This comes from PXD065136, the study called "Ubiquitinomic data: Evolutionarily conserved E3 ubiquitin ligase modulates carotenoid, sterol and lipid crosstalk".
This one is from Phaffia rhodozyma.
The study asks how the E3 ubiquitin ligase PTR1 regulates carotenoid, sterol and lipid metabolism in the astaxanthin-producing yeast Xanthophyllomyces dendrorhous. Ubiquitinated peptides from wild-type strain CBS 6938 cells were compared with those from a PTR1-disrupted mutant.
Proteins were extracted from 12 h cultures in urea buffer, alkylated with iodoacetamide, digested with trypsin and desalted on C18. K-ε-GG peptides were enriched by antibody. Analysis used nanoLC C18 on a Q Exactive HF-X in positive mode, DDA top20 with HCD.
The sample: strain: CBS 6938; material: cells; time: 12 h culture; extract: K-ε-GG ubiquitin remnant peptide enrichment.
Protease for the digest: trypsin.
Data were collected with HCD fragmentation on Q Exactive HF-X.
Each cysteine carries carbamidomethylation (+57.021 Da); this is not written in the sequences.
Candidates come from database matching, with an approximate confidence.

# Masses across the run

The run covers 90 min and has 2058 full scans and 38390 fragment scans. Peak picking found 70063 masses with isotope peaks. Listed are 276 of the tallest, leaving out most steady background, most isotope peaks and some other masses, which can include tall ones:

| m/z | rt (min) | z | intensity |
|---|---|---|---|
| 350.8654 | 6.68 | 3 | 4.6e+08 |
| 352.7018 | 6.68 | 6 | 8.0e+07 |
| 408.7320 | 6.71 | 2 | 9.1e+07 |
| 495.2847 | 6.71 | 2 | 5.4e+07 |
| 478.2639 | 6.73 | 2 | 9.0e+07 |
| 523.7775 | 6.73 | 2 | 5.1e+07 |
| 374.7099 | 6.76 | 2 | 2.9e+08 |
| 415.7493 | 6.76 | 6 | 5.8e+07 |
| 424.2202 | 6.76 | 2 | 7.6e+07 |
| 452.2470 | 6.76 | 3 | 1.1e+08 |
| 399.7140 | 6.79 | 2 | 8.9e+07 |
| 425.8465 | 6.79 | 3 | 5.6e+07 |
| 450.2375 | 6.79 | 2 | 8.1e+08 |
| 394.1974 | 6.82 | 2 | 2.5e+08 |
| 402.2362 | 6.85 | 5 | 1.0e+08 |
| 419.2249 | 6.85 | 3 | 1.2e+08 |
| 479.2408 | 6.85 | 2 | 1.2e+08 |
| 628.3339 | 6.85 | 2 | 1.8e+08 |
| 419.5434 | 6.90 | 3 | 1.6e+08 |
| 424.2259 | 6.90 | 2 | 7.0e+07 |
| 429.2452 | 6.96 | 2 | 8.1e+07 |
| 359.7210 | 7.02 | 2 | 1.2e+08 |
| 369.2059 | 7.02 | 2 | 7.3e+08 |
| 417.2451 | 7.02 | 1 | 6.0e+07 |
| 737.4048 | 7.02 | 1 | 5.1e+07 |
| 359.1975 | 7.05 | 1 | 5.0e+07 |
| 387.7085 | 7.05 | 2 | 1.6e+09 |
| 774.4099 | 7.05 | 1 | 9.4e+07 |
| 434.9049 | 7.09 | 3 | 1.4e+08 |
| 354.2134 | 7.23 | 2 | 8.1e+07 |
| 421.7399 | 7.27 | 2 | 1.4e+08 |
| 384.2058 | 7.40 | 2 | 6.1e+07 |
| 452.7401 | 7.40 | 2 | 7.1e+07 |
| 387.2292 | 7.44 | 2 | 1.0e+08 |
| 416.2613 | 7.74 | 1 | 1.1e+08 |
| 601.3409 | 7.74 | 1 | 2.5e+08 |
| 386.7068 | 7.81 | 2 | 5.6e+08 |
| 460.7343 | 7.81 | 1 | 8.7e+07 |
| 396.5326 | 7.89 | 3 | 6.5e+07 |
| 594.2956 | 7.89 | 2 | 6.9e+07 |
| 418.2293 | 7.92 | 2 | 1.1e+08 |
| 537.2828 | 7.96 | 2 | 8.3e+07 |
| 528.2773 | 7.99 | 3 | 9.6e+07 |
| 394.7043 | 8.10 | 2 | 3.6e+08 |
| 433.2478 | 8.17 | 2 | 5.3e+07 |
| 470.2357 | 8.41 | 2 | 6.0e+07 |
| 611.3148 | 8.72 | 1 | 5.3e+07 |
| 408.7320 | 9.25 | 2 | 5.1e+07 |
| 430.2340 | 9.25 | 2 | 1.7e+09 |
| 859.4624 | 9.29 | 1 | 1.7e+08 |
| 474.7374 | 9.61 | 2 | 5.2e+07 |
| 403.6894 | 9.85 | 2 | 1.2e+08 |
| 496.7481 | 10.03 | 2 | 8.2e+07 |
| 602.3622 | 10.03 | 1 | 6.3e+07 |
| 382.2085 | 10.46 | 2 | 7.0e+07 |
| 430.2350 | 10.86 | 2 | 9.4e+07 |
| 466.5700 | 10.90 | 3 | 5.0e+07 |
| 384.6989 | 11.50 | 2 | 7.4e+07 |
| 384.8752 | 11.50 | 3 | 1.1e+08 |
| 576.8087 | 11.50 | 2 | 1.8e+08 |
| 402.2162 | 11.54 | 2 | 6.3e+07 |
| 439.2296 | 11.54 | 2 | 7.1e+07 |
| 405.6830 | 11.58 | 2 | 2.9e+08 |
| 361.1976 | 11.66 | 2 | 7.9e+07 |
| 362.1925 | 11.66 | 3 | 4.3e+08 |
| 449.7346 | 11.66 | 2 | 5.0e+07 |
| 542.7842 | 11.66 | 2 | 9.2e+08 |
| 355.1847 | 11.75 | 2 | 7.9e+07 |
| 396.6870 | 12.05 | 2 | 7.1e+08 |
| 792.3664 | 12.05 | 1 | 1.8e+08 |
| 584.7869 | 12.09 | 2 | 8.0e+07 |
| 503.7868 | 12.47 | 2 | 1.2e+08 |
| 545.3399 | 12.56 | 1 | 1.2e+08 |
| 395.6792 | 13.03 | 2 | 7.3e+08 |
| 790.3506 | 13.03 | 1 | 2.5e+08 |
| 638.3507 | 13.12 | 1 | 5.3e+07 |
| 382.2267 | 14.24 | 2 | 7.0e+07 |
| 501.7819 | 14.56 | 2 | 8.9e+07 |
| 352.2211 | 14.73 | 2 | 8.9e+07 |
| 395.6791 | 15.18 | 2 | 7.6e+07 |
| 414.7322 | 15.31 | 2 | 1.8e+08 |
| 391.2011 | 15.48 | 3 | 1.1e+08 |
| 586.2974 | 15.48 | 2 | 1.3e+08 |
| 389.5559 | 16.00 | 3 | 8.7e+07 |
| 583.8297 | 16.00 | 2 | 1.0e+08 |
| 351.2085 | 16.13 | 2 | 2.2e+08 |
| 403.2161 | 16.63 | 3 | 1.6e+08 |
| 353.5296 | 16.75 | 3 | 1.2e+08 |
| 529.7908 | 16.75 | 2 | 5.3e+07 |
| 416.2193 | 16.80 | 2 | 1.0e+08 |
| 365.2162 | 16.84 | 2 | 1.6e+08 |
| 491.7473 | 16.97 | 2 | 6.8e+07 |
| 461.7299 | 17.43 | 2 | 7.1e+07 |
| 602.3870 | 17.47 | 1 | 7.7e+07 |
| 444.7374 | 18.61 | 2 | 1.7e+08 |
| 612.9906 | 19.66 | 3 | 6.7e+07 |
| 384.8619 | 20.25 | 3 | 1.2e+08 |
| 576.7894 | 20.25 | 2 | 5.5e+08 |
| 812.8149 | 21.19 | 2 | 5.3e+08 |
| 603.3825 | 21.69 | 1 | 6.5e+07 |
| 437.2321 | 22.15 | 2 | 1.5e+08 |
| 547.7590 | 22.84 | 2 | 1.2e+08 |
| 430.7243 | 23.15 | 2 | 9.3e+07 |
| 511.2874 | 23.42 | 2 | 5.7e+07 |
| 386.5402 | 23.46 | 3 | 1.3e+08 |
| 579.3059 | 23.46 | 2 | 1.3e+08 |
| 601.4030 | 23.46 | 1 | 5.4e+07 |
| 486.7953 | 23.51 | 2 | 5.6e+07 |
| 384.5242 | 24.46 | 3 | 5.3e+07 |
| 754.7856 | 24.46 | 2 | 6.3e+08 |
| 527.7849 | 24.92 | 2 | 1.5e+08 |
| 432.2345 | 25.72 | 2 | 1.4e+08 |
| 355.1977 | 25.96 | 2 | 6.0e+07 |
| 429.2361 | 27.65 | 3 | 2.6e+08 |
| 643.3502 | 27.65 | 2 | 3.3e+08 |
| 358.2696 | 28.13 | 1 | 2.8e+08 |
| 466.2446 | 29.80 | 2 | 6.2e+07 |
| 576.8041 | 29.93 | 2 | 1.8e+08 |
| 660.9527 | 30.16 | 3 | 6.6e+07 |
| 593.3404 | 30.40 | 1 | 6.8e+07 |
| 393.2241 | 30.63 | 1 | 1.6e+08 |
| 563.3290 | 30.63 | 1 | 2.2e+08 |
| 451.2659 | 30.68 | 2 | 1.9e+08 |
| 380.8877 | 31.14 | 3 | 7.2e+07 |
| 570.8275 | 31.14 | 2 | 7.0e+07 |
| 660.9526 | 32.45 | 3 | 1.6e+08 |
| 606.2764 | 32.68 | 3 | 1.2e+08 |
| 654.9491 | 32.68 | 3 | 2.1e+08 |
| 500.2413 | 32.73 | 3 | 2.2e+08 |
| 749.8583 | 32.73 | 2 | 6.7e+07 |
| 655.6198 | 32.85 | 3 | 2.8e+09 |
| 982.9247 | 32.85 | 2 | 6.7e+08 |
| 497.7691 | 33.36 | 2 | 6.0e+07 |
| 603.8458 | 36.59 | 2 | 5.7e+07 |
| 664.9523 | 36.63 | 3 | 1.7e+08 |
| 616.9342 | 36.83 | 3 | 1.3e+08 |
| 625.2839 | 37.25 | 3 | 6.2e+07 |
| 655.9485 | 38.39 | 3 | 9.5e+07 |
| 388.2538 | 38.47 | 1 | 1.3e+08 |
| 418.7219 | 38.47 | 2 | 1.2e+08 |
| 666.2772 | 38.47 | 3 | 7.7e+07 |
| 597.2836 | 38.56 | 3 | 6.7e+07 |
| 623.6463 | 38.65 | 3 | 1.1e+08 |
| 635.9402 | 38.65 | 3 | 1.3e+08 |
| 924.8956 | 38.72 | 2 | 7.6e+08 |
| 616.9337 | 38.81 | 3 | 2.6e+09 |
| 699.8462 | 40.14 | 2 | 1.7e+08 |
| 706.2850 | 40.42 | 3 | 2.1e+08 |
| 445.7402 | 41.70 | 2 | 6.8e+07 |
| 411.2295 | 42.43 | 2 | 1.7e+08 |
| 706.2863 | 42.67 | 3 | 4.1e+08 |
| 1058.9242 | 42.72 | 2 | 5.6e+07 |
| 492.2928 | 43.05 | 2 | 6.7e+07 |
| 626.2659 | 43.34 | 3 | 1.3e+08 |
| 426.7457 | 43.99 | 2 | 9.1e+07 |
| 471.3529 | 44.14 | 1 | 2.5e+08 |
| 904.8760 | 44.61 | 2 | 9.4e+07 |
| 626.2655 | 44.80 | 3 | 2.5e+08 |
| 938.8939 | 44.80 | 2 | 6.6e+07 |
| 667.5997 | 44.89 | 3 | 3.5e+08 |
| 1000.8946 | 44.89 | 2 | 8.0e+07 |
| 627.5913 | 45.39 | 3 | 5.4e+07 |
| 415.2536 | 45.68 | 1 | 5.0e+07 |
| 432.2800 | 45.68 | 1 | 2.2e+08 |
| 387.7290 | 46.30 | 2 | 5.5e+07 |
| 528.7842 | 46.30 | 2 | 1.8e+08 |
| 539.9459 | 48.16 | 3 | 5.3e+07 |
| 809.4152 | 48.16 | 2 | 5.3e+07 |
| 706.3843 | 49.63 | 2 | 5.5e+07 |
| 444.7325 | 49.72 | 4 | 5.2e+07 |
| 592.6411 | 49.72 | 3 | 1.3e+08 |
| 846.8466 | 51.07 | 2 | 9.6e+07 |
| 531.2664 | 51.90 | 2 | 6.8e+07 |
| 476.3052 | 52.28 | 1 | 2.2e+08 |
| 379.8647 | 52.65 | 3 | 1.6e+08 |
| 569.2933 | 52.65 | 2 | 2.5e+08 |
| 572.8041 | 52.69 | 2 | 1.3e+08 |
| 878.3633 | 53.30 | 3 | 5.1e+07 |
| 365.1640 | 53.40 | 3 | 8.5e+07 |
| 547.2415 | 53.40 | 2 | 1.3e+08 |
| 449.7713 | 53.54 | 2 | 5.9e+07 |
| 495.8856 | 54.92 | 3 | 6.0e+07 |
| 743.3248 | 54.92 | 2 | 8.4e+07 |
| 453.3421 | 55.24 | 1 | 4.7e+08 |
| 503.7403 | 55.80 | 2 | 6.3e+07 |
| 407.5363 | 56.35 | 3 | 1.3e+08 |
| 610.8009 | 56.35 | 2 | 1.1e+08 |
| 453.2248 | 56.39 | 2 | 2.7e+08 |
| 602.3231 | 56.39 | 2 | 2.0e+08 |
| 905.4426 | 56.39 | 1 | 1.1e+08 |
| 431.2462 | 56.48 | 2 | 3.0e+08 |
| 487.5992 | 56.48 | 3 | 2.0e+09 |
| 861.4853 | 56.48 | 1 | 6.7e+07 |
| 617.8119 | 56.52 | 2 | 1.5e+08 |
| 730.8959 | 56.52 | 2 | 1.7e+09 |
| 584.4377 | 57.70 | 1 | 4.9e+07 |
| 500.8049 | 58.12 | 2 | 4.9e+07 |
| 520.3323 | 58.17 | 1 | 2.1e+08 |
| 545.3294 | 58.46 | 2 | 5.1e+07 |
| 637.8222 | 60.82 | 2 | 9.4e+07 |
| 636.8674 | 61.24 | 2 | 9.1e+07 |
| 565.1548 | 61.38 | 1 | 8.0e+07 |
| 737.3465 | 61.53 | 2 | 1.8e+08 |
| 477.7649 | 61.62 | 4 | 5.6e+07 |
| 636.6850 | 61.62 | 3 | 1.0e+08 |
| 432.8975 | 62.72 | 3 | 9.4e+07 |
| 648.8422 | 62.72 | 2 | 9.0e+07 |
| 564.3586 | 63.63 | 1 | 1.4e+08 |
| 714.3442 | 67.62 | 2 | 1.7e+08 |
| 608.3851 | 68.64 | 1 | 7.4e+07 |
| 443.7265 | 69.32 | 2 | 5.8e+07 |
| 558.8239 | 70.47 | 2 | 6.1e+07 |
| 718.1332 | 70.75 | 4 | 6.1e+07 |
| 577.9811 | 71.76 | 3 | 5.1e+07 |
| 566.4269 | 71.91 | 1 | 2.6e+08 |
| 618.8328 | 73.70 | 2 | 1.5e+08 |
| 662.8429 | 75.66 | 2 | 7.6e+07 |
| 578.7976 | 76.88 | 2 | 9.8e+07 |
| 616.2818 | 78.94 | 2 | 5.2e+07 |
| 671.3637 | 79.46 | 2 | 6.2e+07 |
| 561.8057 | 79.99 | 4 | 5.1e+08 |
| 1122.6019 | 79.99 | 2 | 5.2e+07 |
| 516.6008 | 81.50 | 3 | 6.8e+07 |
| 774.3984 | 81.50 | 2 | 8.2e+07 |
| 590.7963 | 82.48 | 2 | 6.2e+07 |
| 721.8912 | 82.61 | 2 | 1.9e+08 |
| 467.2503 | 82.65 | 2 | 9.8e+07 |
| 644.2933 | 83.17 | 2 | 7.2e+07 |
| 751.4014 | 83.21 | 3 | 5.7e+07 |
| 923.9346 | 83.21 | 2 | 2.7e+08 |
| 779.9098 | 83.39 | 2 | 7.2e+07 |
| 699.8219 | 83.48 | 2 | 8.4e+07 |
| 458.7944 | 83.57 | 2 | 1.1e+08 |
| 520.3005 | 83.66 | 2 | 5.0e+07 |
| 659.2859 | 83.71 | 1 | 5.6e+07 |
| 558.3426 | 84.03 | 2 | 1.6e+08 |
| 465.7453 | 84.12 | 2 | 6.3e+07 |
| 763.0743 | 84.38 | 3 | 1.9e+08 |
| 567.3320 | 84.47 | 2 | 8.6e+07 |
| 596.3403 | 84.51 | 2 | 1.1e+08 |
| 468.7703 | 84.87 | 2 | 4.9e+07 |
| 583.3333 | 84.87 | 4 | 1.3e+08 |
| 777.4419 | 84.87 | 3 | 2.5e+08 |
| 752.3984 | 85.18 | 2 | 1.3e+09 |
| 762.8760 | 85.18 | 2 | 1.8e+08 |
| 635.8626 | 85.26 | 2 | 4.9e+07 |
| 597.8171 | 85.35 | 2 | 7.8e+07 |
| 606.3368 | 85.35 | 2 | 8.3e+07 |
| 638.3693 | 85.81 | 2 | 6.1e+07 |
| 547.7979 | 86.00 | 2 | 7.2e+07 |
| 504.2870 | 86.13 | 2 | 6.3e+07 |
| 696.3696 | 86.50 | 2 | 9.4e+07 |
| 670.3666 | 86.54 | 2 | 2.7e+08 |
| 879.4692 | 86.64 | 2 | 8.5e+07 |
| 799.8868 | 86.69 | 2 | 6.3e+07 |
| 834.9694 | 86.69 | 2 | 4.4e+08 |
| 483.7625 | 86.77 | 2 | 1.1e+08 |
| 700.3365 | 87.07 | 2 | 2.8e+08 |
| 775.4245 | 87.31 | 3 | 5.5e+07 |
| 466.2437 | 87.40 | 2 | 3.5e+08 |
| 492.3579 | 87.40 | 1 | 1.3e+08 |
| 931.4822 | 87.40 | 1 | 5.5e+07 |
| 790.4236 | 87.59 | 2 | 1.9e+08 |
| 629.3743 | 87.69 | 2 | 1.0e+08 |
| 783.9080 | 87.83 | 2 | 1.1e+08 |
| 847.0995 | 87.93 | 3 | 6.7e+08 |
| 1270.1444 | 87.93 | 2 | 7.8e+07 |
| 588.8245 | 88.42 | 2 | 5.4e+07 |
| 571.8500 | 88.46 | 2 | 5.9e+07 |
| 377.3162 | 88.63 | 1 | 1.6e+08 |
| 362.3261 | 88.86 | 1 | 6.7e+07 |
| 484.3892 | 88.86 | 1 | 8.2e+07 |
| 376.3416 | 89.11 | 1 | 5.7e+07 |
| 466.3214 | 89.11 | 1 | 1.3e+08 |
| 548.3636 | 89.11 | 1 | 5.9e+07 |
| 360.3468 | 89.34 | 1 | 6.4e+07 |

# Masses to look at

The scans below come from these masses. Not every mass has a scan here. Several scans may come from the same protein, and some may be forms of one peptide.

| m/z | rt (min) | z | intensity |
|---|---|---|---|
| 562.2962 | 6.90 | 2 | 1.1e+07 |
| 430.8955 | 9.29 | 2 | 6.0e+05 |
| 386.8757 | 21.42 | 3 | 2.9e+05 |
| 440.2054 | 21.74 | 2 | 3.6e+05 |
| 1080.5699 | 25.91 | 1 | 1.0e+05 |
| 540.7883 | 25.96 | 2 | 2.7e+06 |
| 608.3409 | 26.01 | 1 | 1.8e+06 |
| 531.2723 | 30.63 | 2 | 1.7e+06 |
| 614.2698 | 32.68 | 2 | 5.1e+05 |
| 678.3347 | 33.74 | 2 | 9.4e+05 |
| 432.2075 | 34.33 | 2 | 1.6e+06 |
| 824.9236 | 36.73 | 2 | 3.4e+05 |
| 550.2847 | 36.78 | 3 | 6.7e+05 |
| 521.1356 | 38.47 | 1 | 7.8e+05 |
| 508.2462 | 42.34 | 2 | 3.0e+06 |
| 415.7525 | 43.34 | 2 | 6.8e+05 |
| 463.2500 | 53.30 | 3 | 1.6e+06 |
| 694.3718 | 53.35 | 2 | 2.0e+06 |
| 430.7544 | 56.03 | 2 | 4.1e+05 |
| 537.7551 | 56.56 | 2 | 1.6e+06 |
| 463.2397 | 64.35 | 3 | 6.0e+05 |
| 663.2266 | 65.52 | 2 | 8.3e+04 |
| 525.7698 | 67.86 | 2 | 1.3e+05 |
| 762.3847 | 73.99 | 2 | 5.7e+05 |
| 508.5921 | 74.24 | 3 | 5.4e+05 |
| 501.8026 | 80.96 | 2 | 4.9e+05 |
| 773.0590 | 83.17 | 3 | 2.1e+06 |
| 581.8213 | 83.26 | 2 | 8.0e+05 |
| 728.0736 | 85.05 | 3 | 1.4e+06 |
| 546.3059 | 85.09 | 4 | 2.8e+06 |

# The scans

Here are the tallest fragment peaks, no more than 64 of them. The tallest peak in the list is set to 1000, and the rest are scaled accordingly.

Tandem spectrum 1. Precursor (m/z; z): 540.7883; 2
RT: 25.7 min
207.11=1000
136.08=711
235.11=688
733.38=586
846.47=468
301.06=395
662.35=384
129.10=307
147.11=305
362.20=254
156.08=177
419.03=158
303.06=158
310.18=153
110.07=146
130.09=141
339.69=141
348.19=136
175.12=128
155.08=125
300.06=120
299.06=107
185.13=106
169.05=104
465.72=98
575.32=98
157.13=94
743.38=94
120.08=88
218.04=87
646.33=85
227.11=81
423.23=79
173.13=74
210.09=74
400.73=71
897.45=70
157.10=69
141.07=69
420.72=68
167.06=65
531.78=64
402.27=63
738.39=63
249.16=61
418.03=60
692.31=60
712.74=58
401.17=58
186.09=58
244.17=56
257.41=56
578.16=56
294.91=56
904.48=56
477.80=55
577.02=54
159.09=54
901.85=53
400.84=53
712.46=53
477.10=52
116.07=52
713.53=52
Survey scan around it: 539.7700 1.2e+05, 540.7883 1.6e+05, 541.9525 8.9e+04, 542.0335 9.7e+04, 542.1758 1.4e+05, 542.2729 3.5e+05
Ranking:
1. AYLASNVSQK, 99%
Peak labels:
a2 207.11
immonium Y 136.08
b2 235.11
y7 733.38
y8 846.47
y6 662.35
y1-18 129.10
y1 147.11
y3 362.20
y1-17 130.09
b3 348.19
LA internal 185.13
y5 575.32
LA-28 internal 157.13
precursor-18^2 531.78

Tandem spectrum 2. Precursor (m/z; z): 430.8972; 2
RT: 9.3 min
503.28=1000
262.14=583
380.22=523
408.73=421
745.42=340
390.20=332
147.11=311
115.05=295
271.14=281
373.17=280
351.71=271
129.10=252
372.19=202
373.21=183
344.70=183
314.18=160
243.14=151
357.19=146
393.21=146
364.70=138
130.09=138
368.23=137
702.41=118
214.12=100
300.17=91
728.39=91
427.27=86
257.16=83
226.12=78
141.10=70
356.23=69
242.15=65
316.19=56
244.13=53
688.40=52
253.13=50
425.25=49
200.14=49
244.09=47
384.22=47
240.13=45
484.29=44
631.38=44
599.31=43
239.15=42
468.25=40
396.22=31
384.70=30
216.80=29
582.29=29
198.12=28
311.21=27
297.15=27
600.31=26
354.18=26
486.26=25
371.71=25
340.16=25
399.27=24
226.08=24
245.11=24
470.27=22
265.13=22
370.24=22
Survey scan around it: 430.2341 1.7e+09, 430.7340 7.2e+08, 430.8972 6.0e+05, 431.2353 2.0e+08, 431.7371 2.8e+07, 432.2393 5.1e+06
Ranking: none found

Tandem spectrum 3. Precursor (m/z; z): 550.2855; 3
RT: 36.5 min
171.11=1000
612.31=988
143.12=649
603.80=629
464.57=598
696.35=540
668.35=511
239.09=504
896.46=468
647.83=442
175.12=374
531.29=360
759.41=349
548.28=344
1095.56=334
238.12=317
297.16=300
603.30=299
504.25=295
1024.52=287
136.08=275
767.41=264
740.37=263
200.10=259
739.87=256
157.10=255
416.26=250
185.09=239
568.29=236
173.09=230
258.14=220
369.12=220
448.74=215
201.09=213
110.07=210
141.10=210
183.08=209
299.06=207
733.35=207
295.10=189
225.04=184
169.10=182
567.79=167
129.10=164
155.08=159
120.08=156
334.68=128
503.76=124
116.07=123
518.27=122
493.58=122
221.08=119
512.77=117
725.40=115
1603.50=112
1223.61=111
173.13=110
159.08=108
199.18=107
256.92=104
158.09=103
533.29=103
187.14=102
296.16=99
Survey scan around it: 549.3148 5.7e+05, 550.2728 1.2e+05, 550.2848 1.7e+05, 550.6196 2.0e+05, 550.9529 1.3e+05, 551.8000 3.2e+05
Ranking:
1. VASPAQAQEVHDQLR, 99%
Peak labels:
b2 171.11
y10^2 612.31
a2 143.12
y10-17^2 603.80
y12^3 464.57
y12^2 696.35
y5 668.35
y7 896.46
y11^2 647.83
y1 175.12
y4 531.29
y9^2 548.28
y9 1095.56
PAQ internal 297.16
y10-18^2 603.30
y8-17^2 504.25
y8 1024.52
y6 767.41
y13^2 isotope 740.37
AQ internal 200.10
y13^2 739.87
SP-28 internal 157.10
y3 416.26
SP internal 185.09
b3 258.14
y7^2 448.74
immonium H 110.07
PA-28 internal 141.10
PA internal 169.10
y5^2 334.68
y8-18^2 503.76
y13^3 493.58
y8^2 512.77
y10 1223.61
AS internal 159.08
y1-17 158.09

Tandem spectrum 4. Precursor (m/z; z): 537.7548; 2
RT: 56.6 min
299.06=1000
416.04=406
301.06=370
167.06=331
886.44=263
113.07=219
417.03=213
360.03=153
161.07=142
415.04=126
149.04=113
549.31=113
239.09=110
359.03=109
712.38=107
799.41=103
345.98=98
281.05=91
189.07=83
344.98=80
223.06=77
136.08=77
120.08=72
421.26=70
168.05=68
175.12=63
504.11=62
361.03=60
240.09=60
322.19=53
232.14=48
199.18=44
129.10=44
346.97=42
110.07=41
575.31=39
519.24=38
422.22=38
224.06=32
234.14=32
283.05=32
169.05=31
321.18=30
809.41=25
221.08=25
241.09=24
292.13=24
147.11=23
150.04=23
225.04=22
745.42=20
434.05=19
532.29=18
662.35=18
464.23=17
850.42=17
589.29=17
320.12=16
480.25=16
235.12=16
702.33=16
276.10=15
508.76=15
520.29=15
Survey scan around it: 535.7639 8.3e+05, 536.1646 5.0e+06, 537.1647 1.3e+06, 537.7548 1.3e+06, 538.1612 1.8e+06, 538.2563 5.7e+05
Ranking:
1. GMSSYQVFR, 99%
Peak labels:
y7 886.44
a2 161.07
y4 549.31
y5 712.38
y6 799.41
b2 189.07
immonium Y 136.08
immonium F 120.08
y3 421.26
y1 175.12
y2 322.19
y4-17 532.29
b3 276.10

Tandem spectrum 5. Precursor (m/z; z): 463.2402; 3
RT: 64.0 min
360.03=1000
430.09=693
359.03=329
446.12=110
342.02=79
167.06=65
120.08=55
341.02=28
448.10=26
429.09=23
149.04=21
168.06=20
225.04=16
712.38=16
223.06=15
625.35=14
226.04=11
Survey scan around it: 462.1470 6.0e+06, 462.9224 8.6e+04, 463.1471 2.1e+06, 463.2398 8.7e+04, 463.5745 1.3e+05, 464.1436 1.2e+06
Ranking:
1. GAFTGEISPHMLK, 60%
Peak labels:
immonium F 120.08
y6 712.38
y5 625.35

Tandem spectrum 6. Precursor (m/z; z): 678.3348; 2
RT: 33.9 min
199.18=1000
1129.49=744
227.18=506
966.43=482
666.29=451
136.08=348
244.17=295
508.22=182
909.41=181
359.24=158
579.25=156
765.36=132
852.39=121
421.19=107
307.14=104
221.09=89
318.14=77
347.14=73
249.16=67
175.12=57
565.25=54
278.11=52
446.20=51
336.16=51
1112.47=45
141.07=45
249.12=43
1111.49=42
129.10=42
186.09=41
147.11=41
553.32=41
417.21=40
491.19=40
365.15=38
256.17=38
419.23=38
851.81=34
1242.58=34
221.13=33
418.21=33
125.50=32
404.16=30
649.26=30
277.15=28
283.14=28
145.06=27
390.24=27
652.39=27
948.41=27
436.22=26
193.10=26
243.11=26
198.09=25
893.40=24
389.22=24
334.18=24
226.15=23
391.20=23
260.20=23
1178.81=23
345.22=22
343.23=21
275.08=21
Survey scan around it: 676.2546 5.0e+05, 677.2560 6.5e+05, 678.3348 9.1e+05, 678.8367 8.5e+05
Ranking:
1. IIYGGSVSASNCK, 99%
Peak labels:
a2 199.18
y11 1129.49
b2 227.18
y10 966.43
y6 666.29
immonium Y 136.08
y4 508.22
y9 909.41
y5 579.25
y7 765.36
y8 852.39
y3 421.19
y2 307.14
YG internal 221.09
IY-28 internal 249.16
y11^2 565.25
YGG internal 278.11
y9-18^2 446.20
y11-17 1112.47
y11-18 1111.49
y1-18 129.10
y1 147.11
y4-17 491.19
YGGS internal 365.15
y12 1242.58
y3-17 404.16
y6-17 649.26
IY internal 277.15
GS internal 145.06
b3 390.24
y10-18 948.41
YG-28 internal 193.10
IYG internal 334.18
IYGG internal 391.20
NC internal 275.08

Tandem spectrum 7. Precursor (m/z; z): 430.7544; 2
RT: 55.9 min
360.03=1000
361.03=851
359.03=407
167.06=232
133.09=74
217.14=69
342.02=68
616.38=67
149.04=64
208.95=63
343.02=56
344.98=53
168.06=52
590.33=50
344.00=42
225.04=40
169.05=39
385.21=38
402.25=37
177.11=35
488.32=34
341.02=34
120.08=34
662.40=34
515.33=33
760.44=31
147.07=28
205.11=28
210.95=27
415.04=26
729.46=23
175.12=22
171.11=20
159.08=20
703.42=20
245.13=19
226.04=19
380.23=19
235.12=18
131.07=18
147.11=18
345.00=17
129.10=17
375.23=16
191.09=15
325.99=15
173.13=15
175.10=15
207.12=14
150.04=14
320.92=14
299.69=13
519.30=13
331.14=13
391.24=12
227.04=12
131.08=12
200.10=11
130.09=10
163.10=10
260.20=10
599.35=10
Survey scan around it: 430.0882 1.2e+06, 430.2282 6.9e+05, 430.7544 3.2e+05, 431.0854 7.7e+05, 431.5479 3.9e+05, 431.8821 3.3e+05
Ranking:
1. TPFLAVGR, 85%
Peak labels:
y4 402.25
immonium F 120.08
y6 662.40
y5 515.33
y1 175.12
a2 171.11
y7^2 380.23
Another precursor seems to contribute: MLQLTVR (2+), giving b2 245.13, y3 375.23, y4 488.32, y5 616.38, y6 729.46

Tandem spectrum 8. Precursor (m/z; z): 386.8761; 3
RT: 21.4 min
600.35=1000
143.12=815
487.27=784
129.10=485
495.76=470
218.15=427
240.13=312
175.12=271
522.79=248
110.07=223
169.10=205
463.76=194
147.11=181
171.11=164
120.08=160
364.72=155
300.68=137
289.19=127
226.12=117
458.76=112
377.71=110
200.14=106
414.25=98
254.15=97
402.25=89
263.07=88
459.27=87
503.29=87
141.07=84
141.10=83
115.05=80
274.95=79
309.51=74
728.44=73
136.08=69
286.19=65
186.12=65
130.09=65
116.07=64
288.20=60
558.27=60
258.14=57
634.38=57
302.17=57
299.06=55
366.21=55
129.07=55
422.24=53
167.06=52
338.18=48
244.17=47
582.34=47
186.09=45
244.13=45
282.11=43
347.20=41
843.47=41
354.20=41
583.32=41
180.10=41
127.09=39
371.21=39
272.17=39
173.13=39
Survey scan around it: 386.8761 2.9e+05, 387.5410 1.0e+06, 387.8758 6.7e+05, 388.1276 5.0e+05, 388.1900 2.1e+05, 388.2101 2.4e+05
Ranking:
1. NAALEEDIRK, 30%
Peak labels:
y8^2 487.27
y1-18 129.10
y9^2 522.79
y1 147.11
y3-17^2 200.14
y2-17 286.19
y1-17 130.09
b2 186.09

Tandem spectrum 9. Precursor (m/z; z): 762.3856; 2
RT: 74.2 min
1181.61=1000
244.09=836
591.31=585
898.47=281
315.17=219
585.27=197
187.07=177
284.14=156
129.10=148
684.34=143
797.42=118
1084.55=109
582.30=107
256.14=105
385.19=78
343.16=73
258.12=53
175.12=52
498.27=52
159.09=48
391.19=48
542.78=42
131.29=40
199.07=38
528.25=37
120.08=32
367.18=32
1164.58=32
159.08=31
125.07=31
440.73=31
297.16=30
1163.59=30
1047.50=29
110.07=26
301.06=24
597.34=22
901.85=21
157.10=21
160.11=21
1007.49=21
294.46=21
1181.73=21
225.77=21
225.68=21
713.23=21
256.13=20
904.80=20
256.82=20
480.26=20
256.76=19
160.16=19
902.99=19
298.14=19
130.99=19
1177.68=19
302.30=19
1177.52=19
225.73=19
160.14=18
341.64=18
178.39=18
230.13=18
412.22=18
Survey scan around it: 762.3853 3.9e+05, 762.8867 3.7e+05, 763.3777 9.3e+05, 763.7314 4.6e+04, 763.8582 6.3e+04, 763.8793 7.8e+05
Ranking:
1. DAGVPWTLVGHSER, 99%
Peak labels:
y10 1181.61
b3 244.09
y10^2 591.31
y8 898.47
a4 315.17
y5 585.27
b2 187.07
PW internal 284.14
GV-28 internal 129.10
y6 684.34
y7 797.42
y9 1084.55
y10-18^2 582.30
PW-28 internal 256.14
PWT internal 385.19
b4 343.16
y1 175.12
PWTL internal 498.27
immonium W 159.09
y3 391.19
y9^2 542.78
y4 528.25
PWT-18 internal 367.18
y10-17 1164.58
a2 159.08
y8-18^2 440.73
y10-18 1163.59
immonium H 110.07
PWTLV internal 597.34
GV internal 157.10

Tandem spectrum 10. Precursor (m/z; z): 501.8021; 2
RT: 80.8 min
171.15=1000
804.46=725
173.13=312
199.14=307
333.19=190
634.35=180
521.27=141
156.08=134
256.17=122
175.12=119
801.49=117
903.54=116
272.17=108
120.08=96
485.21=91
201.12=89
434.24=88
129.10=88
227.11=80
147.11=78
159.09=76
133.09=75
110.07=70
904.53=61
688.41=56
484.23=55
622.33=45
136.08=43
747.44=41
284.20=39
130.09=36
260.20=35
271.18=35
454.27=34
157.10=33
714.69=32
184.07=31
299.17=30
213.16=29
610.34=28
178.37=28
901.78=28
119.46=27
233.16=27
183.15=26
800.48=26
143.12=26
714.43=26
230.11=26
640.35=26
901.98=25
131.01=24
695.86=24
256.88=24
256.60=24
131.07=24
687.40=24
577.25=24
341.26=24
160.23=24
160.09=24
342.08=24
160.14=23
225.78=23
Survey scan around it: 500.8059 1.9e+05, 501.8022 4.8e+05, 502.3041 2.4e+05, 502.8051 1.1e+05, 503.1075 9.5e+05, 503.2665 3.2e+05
Ranking:
1. VVGLLSTWK, 99%
Peak labels:
a2 171.15
y7 804.46
LS-28 internal 173.13
b2 199.14
y2 333.19
y5 634.35
y4 521.27
b3 256.17
y8 903.54
LS internal 201.12
y3 434.24
y1-18 129.10
y1 147.11
immonium W 159.09
y6 747.44
GLL internal 284.20
y1-17 130.09
VG internal 157.10

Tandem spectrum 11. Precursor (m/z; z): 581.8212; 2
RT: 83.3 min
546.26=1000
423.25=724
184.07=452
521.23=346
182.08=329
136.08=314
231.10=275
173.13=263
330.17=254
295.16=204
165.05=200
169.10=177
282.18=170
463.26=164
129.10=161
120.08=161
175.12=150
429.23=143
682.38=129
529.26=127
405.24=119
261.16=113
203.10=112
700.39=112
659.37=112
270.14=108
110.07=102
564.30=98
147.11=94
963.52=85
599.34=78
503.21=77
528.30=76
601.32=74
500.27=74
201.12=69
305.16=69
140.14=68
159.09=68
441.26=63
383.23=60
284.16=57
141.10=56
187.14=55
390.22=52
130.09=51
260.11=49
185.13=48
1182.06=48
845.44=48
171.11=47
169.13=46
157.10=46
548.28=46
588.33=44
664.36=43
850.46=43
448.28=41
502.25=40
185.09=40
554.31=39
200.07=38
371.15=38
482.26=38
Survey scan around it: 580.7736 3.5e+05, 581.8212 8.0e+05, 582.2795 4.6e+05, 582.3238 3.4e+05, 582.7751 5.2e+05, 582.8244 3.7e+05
Ranking:
1. TEVVVATPALY, 99%
Peak labels:
y1 182.08
immonium Y 136.08
b2 231.10
b3 330.17
y2 295.16
PAL internal 282.18
y4 463.26
b4 429.23
b7-18 682.38
a2 203.10
b7 700.39
ATP internal 270.14
y5 564.30
b6 599.34
b5 528.30
TPAL internal 383.23
b9-18 850.46

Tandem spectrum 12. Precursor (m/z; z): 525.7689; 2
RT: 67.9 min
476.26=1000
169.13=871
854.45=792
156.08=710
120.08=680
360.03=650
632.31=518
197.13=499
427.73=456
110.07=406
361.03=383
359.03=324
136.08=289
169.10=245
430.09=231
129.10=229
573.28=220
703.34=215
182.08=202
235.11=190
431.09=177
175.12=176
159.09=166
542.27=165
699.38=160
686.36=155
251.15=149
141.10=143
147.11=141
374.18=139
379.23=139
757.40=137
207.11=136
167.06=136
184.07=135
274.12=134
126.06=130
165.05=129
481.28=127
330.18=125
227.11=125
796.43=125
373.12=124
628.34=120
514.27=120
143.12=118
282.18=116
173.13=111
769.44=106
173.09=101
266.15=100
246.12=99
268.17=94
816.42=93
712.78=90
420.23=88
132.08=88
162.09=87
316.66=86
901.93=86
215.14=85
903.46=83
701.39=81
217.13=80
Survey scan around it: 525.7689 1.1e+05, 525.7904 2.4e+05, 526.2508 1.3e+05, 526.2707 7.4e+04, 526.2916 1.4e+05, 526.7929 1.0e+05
Ranking:
1. FSLAPDCLK, 99%
Peak labels:
immonium F 120.08
y5 632.31
y1-18 129.10
y6 703.34
b2 235.11
y1 147.11
a2 207.11
b3-18 330.18
y7 816.42
y3 420.23
y5^2 316.66
y8 903.46

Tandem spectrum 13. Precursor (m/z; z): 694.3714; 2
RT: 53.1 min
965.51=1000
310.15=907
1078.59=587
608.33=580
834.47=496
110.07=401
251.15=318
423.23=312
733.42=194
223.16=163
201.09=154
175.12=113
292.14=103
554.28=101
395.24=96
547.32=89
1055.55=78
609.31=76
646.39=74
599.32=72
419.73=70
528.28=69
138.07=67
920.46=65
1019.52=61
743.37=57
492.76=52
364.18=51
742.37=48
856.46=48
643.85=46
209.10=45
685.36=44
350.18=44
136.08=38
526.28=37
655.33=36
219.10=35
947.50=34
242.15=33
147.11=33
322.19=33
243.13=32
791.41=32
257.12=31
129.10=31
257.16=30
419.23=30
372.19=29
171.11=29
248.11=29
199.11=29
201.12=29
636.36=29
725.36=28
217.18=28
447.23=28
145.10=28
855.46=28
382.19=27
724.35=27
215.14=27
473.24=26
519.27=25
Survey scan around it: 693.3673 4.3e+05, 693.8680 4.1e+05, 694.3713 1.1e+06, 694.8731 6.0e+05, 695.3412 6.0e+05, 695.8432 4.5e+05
Ranking:
1. TAHLMTSVSSVVR, 99%
Peak labels:
y9 965.51
b3 310.15
y10 1078.59
y11^2 608.33
y8 834.47
immonium H 110.07
HL internal 251.15
b4 423.23
y7 733.42
HL-28 internal 223.16
y1 175.12
b3-18 292.14
b5 554.28
a4 395.24
y5 547.32
y6 646.39
y11-18^2 599.32
y12^2 643.85
AH internal 209.10
precursor-18^2 685.36
a5 526.28
b6 655.33
y9-18 947.50
AHL internal 322.19
y2-17 257.16
a2 145.10
HLM internal 382.19

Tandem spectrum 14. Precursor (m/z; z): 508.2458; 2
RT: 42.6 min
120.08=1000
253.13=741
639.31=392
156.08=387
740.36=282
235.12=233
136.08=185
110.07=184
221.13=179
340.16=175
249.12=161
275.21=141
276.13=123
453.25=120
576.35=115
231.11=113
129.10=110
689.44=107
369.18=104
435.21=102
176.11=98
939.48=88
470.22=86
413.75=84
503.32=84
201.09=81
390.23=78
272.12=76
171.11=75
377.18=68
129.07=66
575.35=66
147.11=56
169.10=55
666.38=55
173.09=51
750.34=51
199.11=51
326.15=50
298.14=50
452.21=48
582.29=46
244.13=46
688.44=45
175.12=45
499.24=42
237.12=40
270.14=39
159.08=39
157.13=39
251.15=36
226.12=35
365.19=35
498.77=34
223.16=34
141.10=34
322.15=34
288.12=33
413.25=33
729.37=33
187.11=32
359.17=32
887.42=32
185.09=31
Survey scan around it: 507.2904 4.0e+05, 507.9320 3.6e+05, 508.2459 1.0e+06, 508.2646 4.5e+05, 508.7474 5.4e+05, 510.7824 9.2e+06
Ranking:
1. GAFTGEISPH, 99%
Peak labels:
immonium F 120.08
y2 253.13
y6 639.31
y1 156.08
y7 740.36
y2-18 235.12
immonium H 110.07
FT-28 internal 221.13
y3 340.16
FT internal 249.12
b3 276.13
y4 453.25
FT-18 internal 231.11
y8-18^2 435.21
b4 377.18
b2 129.07
y5 582.29
precursor-18^2 499.24
TG internal 159.08
y3-18 322.15
TGE internal 288.12
b4-18 359.17
y8 887.42
SP internal 185.09

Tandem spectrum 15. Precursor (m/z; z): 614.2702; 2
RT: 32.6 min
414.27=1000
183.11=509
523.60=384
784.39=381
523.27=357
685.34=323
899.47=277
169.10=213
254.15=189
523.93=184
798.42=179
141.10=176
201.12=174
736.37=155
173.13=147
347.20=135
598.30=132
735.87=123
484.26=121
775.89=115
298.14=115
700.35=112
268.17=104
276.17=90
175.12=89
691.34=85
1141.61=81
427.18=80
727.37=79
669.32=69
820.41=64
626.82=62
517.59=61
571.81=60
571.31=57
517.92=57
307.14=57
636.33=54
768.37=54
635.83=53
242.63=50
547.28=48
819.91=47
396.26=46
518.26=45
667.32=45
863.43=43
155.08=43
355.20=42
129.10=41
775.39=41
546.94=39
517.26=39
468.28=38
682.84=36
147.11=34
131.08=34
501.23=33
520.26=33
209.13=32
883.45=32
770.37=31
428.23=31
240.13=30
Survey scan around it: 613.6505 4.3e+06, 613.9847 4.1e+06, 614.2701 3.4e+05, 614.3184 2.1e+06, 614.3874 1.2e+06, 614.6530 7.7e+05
Ranking:
1. ESNETFNVCK, 90%
Peak labels:
y2 307.14
y6 768.37
y5 667.32
y1-18 129.10
y1 147.11
y4 520.26

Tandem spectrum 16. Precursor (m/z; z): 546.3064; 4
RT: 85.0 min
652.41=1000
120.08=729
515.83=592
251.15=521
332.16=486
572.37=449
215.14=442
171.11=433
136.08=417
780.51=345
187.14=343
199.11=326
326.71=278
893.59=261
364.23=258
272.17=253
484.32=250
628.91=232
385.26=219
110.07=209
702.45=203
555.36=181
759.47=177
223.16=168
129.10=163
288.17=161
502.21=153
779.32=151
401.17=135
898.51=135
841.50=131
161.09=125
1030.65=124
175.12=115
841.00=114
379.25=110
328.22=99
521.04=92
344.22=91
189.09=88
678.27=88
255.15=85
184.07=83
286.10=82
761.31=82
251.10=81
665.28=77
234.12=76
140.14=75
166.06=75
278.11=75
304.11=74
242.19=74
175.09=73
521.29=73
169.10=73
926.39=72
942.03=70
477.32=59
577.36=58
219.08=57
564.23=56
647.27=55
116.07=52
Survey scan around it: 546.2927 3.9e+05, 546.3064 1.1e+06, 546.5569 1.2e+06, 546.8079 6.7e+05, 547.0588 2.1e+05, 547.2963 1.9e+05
Ranking:
1. TPTSDYNFLIHLKPAVLPR, 98%
Peak labels:
y6 652.41
immonium F 120.08
y9^2 515.83
IH internal 251.15
y10^2 572.37
a2 171.11
immonium Y 136.08
y7 780.51
b2 199.11
y6^2 326.71
y8 893.59
LIH internal 364.23
y2 272.17
y4 484.32
y11^2 628.91
y3 385.26
immonium H 110.07
y12^2 702.45
y5 555.36
y13^2 759.47
IH-28 internal 223.16
b5 502.21
b7 779.32
PTSD internal 401.17
y15^2 898.51
y14^2 isotope 841.50
TS-28 internal 161.09
y9 1030.65
y1 175.12
y14^2 841.00
HLK internal 379.25
y18^4 521.04
y9^3 344.22
TS internal 189.09
PTSDYN internal 678.27
y2-17 255.15
TSD-18 internal 286.10
b7-18 761.31
b6 665.28
YN internal 278.11
TSD internal 304.11
LK internal 242.19
y18^4 isotope 521.29
PA internal 169.10
b8 926.39
y16^2 942.03
LIHL internal 477.32
PTSDY internal 564.23
b6-18 647.27

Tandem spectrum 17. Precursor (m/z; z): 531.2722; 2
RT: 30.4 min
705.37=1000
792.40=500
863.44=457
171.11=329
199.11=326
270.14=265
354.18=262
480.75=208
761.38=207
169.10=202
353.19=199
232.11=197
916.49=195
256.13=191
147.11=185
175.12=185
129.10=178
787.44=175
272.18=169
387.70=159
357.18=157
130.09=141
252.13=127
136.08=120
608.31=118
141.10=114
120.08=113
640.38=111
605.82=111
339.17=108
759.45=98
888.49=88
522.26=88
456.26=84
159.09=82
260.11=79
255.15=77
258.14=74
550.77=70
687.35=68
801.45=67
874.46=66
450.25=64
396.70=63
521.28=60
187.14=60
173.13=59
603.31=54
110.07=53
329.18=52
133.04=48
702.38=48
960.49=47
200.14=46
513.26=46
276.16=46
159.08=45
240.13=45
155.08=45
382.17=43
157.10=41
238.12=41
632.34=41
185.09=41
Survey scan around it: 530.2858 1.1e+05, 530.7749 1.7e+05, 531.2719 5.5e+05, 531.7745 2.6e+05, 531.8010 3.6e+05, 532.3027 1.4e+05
Ranking:
1. TPASPSAGFAR, 99%
Peak labels:
y7 705.37
y8 792.40
y9 863.44
a2 171.11
b2 199.11
b3 270.14
y10^2 480.75
PA internal 169.10
y7^2 353.19
PAS internal 256.13
y1 175.12
y8-18^2 387.70
b4 357.18
b3-18 252.13
y6 608.31
PA-28 internal 141.10
immonium F 120.08
b4-18 339.17
precursor-18^2 522.26
y4 450.25
y8^2 396.70
y5 521.28
a4 329.18
y10 960.49
AS internal 159.08
SP-28 internal 157.10
PAS-18 internal 238.12
SP internal 185.09

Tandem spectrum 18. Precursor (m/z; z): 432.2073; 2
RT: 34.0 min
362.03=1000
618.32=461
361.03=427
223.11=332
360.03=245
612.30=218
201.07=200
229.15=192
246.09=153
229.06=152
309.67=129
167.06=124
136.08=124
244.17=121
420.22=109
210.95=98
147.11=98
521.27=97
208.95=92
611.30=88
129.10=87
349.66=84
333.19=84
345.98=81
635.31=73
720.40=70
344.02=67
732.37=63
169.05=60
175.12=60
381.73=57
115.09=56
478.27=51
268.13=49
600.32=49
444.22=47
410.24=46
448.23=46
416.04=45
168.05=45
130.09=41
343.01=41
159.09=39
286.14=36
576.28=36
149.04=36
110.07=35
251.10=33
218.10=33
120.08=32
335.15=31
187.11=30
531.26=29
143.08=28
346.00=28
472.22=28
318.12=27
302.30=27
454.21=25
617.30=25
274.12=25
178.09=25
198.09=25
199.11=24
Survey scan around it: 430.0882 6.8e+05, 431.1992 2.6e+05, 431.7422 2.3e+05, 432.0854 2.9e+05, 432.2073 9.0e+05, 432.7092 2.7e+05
Ranking:
1. MNPTSWK, 99%
Peak labels:
y5 618.32
b2 246.09
b2-17 229.06
y5^2 309.67
y3 420.22
y1 147.11
y4 521.27
y1-18 129.10
y2 333.19
y6 732.37
PTS-18 internal 268.13
y5-18 600.32
y1-17 130.09
immonium W 159.09
PTS internal 286.14
a2 218.10
PTSW internal 472.22

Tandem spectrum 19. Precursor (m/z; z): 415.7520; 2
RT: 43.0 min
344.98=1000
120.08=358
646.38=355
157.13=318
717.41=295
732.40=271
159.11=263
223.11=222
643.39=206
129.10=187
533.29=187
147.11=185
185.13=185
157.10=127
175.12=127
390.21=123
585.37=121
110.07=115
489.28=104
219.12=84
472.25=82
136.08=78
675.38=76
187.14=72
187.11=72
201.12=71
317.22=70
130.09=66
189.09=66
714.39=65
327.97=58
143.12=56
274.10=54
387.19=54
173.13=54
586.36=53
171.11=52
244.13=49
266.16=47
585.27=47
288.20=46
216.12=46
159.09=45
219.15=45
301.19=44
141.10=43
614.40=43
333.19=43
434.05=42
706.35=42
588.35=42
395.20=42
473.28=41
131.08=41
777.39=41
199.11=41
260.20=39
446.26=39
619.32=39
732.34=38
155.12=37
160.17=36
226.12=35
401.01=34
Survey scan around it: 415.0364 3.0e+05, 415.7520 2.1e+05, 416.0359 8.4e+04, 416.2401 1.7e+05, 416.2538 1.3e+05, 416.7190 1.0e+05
Ranking:
1. LALSEGIK, 99%
Peak labels:
y6 646.38
a2 157.13
y7 717.41
y1-18 129.10
y5 533.29
y1 147.11
b2 185.13
y3 317.22
y1-17 130.09
SEG internal 274.10
LSEG internal 387.19
y2 260.20
y4 446.26
Another precursor seems to contribute: VGSVVGWK (2+), giving b2 157.10, b3 244.13, y2 333.19, y3 390.21, y4 489.28, y5 588.35, y6 675.38, y7 732.40

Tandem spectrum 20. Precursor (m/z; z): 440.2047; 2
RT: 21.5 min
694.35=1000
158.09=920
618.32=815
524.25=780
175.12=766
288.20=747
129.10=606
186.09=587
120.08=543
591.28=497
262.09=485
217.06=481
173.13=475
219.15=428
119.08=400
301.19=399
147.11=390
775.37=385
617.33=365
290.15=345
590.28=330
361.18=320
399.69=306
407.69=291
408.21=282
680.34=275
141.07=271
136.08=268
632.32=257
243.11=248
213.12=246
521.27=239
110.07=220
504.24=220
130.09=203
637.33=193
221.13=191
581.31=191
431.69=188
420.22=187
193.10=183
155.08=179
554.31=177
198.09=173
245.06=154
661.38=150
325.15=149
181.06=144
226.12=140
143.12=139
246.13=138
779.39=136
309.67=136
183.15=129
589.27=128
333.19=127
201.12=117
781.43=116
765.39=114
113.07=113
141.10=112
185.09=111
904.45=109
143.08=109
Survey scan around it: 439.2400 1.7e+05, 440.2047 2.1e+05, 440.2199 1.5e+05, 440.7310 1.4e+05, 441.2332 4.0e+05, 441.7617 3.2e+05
Compared with scan 18, the neutral mass is about 15.99 Da heavier. The peaks in common include scan 18's y1, y2, y3, y4, y5 and y5^2. Moved by the same mass: scan 18's b2 to 262.09.
Ranking:
1. M(ox)NPTSWK, 99%
Peak labels:
y5 618.32
y1-18 129.10
b2 262.09
y1 147.11
precursor-64^2 408.21
y4 521.27
y4-17 504.24
y1-17 130.09
precursor-17^2 431.69
y3 420.22
b2-64 198.09
b2-17 245.06
y5^2 309.67
y2 333.19
Another precursor seems to contribute: NAGLYGER (2+), giving y1 175.12, b2 186.09, b3 243.11, y3 361.18, y4 524.25, y5 637.33, y6 694.35, y7 765.39

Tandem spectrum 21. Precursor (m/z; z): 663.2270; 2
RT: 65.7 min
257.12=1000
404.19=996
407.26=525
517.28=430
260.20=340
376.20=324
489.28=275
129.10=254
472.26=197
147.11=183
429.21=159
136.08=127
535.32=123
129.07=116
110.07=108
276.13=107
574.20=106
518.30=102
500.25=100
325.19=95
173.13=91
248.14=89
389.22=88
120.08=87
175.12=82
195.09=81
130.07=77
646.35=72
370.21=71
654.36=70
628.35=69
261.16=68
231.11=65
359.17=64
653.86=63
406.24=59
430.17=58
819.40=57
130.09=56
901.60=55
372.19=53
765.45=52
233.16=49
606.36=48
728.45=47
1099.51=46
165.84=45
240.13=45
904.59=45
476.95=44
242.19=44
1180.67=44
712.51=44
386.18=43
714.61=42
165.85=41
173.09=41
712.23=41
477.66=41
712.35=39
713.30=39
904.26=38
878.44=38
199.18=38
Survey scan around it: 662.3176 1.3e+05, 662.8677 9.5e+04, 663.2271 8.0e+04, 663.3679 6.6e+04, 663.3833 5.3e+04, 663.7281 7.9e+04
Ranking: none found

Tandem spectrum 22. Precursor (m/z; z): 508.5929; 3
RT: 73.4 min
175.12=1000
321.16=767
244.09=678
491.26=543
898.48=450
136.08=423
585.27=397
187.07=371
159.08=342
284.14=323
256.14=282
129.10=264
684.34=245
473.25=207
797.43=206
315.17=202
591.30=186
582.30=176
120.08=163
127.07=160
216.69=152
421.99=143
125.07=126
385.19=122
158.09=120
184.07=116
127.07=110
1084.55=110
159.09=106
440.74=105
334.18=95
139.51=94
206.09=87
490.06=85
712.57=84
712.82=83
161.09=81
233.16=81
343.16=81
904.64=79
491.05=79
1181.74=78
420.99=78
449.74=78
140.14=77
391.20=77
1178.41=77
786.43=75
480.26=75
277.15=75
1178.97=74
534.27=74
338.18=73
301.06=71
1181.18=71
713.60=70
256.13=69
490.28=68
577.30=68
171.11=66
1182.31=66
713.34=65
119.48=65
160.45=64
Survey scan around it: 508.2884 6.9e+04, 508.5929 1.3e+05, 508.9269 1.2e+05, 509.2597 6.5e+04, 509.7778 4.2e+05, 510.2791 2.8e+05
Same neutral mass as scan 9, in a different charge state. Recurring here: scan 9's y1, y3, y5, y6, y7, y8, y9 and y10^2.
Ranking:
1. DAGVPWTLVGHSER, 99%
Peak labels:
y1 175.12
b3 244.09
y8 898.48
y5 585.27
b2 187.07
a2 159.08
y5-18^2 284.14
y6 684.34
y7 797.43
a4 315.17
y10^2 591.30
y10-18^2 582.30
PWT internal 385.19
y1-17 158.09
y9 1084.55
immonium W 159.09
y8-18^2 440.74
b4 343.16
y8^2 449.74
y3 391.20
y9-17^2 534.27

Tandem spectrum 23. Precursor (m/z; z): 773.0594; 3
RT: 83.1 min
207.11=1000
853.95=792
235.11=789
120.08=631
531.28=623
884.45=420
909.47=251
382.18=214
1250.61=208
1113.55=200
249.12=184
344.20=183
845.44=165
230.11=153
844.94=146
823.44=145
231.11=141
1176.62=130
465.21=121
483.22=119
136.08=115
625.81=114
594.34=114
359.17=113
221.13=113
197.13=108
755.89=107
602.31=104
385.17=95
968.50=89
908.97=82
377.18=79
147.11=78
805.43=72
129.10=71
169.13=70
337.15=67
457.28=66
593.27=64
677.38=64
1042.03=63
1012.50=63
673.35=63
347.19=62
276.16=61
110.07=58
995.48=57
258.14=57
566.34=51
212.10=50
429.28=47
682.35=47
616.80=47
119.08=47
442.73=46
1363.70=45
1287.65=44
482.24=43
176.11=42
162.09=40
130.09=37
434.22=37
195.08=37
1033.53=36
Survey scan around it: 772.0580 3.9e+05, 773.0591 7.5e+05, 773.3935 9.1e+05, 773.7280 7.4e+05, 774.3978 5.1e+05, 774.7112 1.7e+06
Ranking:
1. SFFTQPVFLHTQPNAAPSAEK, 99%
Peak labels:
a2 207.11
y16^2 853.95
b2 235.11
immonium F 120.08
y5 531.28
y9 884.45
y17-17^2 909.47
b3 382.18
y12 1250.61
y11 1113.55
FT internal 249.12
PVF internal 344.20
y16-17^2 845.44
TQ internal 230.11
y16-18^2 844.94
FT-18 internal 231.11
b4-18 465.21
b4 483.22
y12^2 625.81
PVFLH internal 594.34
FTQ-18 internal 359.17
FT-28 internal 221.13
PV internal 197.13
y14^2 755.89
y6 602.31
PSAE internal 385.17
y18^2 968.50
y17-18^2 908.97
FTQ internal 377.18
y1 147.11
y1-18 129.10
PV-28 internal 169.13
PVFL internal 457.28
b5-18 593.27
y19^2 1042.03
y10 1012.50
y7 673.35
y3 347.19
y2 276.16
immonium H 110.07
y10-17 995.48
y2-18 258.14
PN internal 212.10
y13^2 682.35
y12-18^2 616.80
y9^2 442.73
y13 1363.70
b11-18 1287.65
y1-17 130.09
y4 434.22
y19-17^2 1033.53

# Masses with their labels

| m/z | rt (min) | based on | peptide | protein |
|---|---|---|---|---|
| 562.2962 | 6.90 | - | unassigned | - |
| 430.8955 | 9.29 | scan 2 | unassigned | - |
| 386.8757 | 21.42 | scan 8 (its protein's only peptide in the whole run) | NAALEEDIRK (only a guess) | Hook-related protein family (A0A0F7SSH1), if the peptide is right (rests on one peptide) |
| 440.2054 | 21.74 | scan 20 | M(ox)NPTSWK | Triosephosphate isomerase (A0A0F7SU72) |
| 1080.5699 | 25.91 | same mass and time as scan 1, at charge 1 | AYLASNVSQK | Triosephosphate isomerase (A0A0F7SU72) |
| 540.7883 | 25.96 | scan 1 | AYLASNVSQK | Triosephosphate isomerase (A0A0F7SU72) |
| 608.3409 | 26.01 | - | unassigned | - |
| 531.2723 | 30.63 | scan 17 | TPASPSAGFAR | U3 small nucleolar RNA-associated protein 22 (A0A0F7SLN9) |
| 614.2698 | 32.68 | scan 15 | ESNETFNVCK | Triosephosphate isomerase (A0A0F7SU72) |
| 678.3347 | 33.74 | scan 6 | IIYGGSVSASNCK | Triosephosphate isomerase (A0A0F7SU72) |
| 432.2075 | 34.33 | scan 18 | MNPTSWK | Triosephosphate isomerase (A0A0F7SU72) |
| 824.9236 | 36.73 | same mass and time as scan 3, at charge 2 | VASPAQAQEVHDQLR | Triosephosphate isomerase (A0A0F7SU72) |
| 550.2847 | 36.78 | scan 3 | VASPAQAQEVHDQLR | Triosephosphate isomerase (A0A0F7SU72) |
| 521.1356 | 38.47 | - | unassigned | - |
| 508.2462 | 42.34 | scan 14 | GAFTGEISPH | Triosephosphate isomerase (A0A0F7SU72) |
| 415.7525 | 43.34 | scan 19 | LALSEGIK | Triosephosphate isomerase (A0A0F7SU72) |
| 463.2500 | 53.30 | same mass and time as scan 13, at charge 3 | TAHLMTSVSSVVR | U3 small nucleolar RNA-associated protein 22 (A0A0F7SLN9) |
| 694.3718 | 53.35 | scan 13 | TAHLMTSVSSVVR | U3 small nucleolar RNA-associated protein 22 (A0A0F7SLN9) |
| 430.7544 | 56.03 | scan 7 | TPFLAVGR | Triosephosphate isomerase (A0A0F7SU72) |
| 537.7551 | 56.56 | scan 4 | GMSSYQVFR | U3 small nucleolar RNA-associated protein 22 (A0A0F7SLN9) |
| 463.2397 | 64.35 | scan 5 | GAFTGEISPHMLK (uncertain) | Triosephosphate isomerase (A0A0F7SU72), if the peptide is right |
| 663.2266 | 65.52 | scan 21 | unassigned | - |
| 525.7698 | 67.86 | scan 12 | FSLAPDCLK | U3 small nucleolar RNA-associated protein 22 (A0A0F7SLN9) |
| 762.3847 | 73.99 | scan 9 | DAGVPWTLVGHSER | Triosephosphate isomerase (A0A0F7SU72) |
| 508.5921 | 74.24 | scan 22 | DAGVPWTLVGHSER | Triosephosphate isomerase (A0A0F7SU72) |
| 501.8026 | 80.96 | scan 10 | VVGLLSTWK | U3 small nucleolar RNA-associated protein 22 (A0A0F7SLN9) |
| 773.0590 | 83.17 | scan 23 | SFFTQPVFLHTQPNAAPSAEK | U3 small nucleolar RNA-associated protein 22 (A0A0F7SLN9) |
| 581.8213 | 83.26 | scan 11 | TEVVVATPALY | Triosephosphate isomerase (A0A0F7SU72) |
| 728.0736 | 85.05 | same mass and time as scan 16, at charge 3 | TPTSDYNFLIHLKPAVLPR | U3 small nucleolar RNA-associated protein 22 (A0A0F7SLN9) |
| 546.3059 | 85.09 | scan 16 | TPTSDYNFLIHLKPAVLPR | U3 small nucleolar RNA-associated protein 22 (A0A0F7SLN9) |

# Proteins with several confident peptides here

- Scans 1, 3, 6, 7, 9, 11, 14, 15, 18, 19, 20 and 22: 10 peptides of Triosephosphate isomerase (A0A0F7SU72, Phaffia rhodozyma). These scans cover residues 14-20, 38-48, 80-89, 93-106, 123-130, 143-152, 185-209, 216-228 and 1291-1298 of its 1734 residues. Scan 5 may belong here too.
- Scans 4, 10, 12, 13, 16, 17 and 23: 7 peptides of U3 small nucleolar RNA-associated protein 22 (A0A0F7SLN9, Phaffia rhodozyma). These scans cover residues 446-454, 464-484, 589-601, 808-816, 998-1017 and 1122-1140 of its 1270 residues.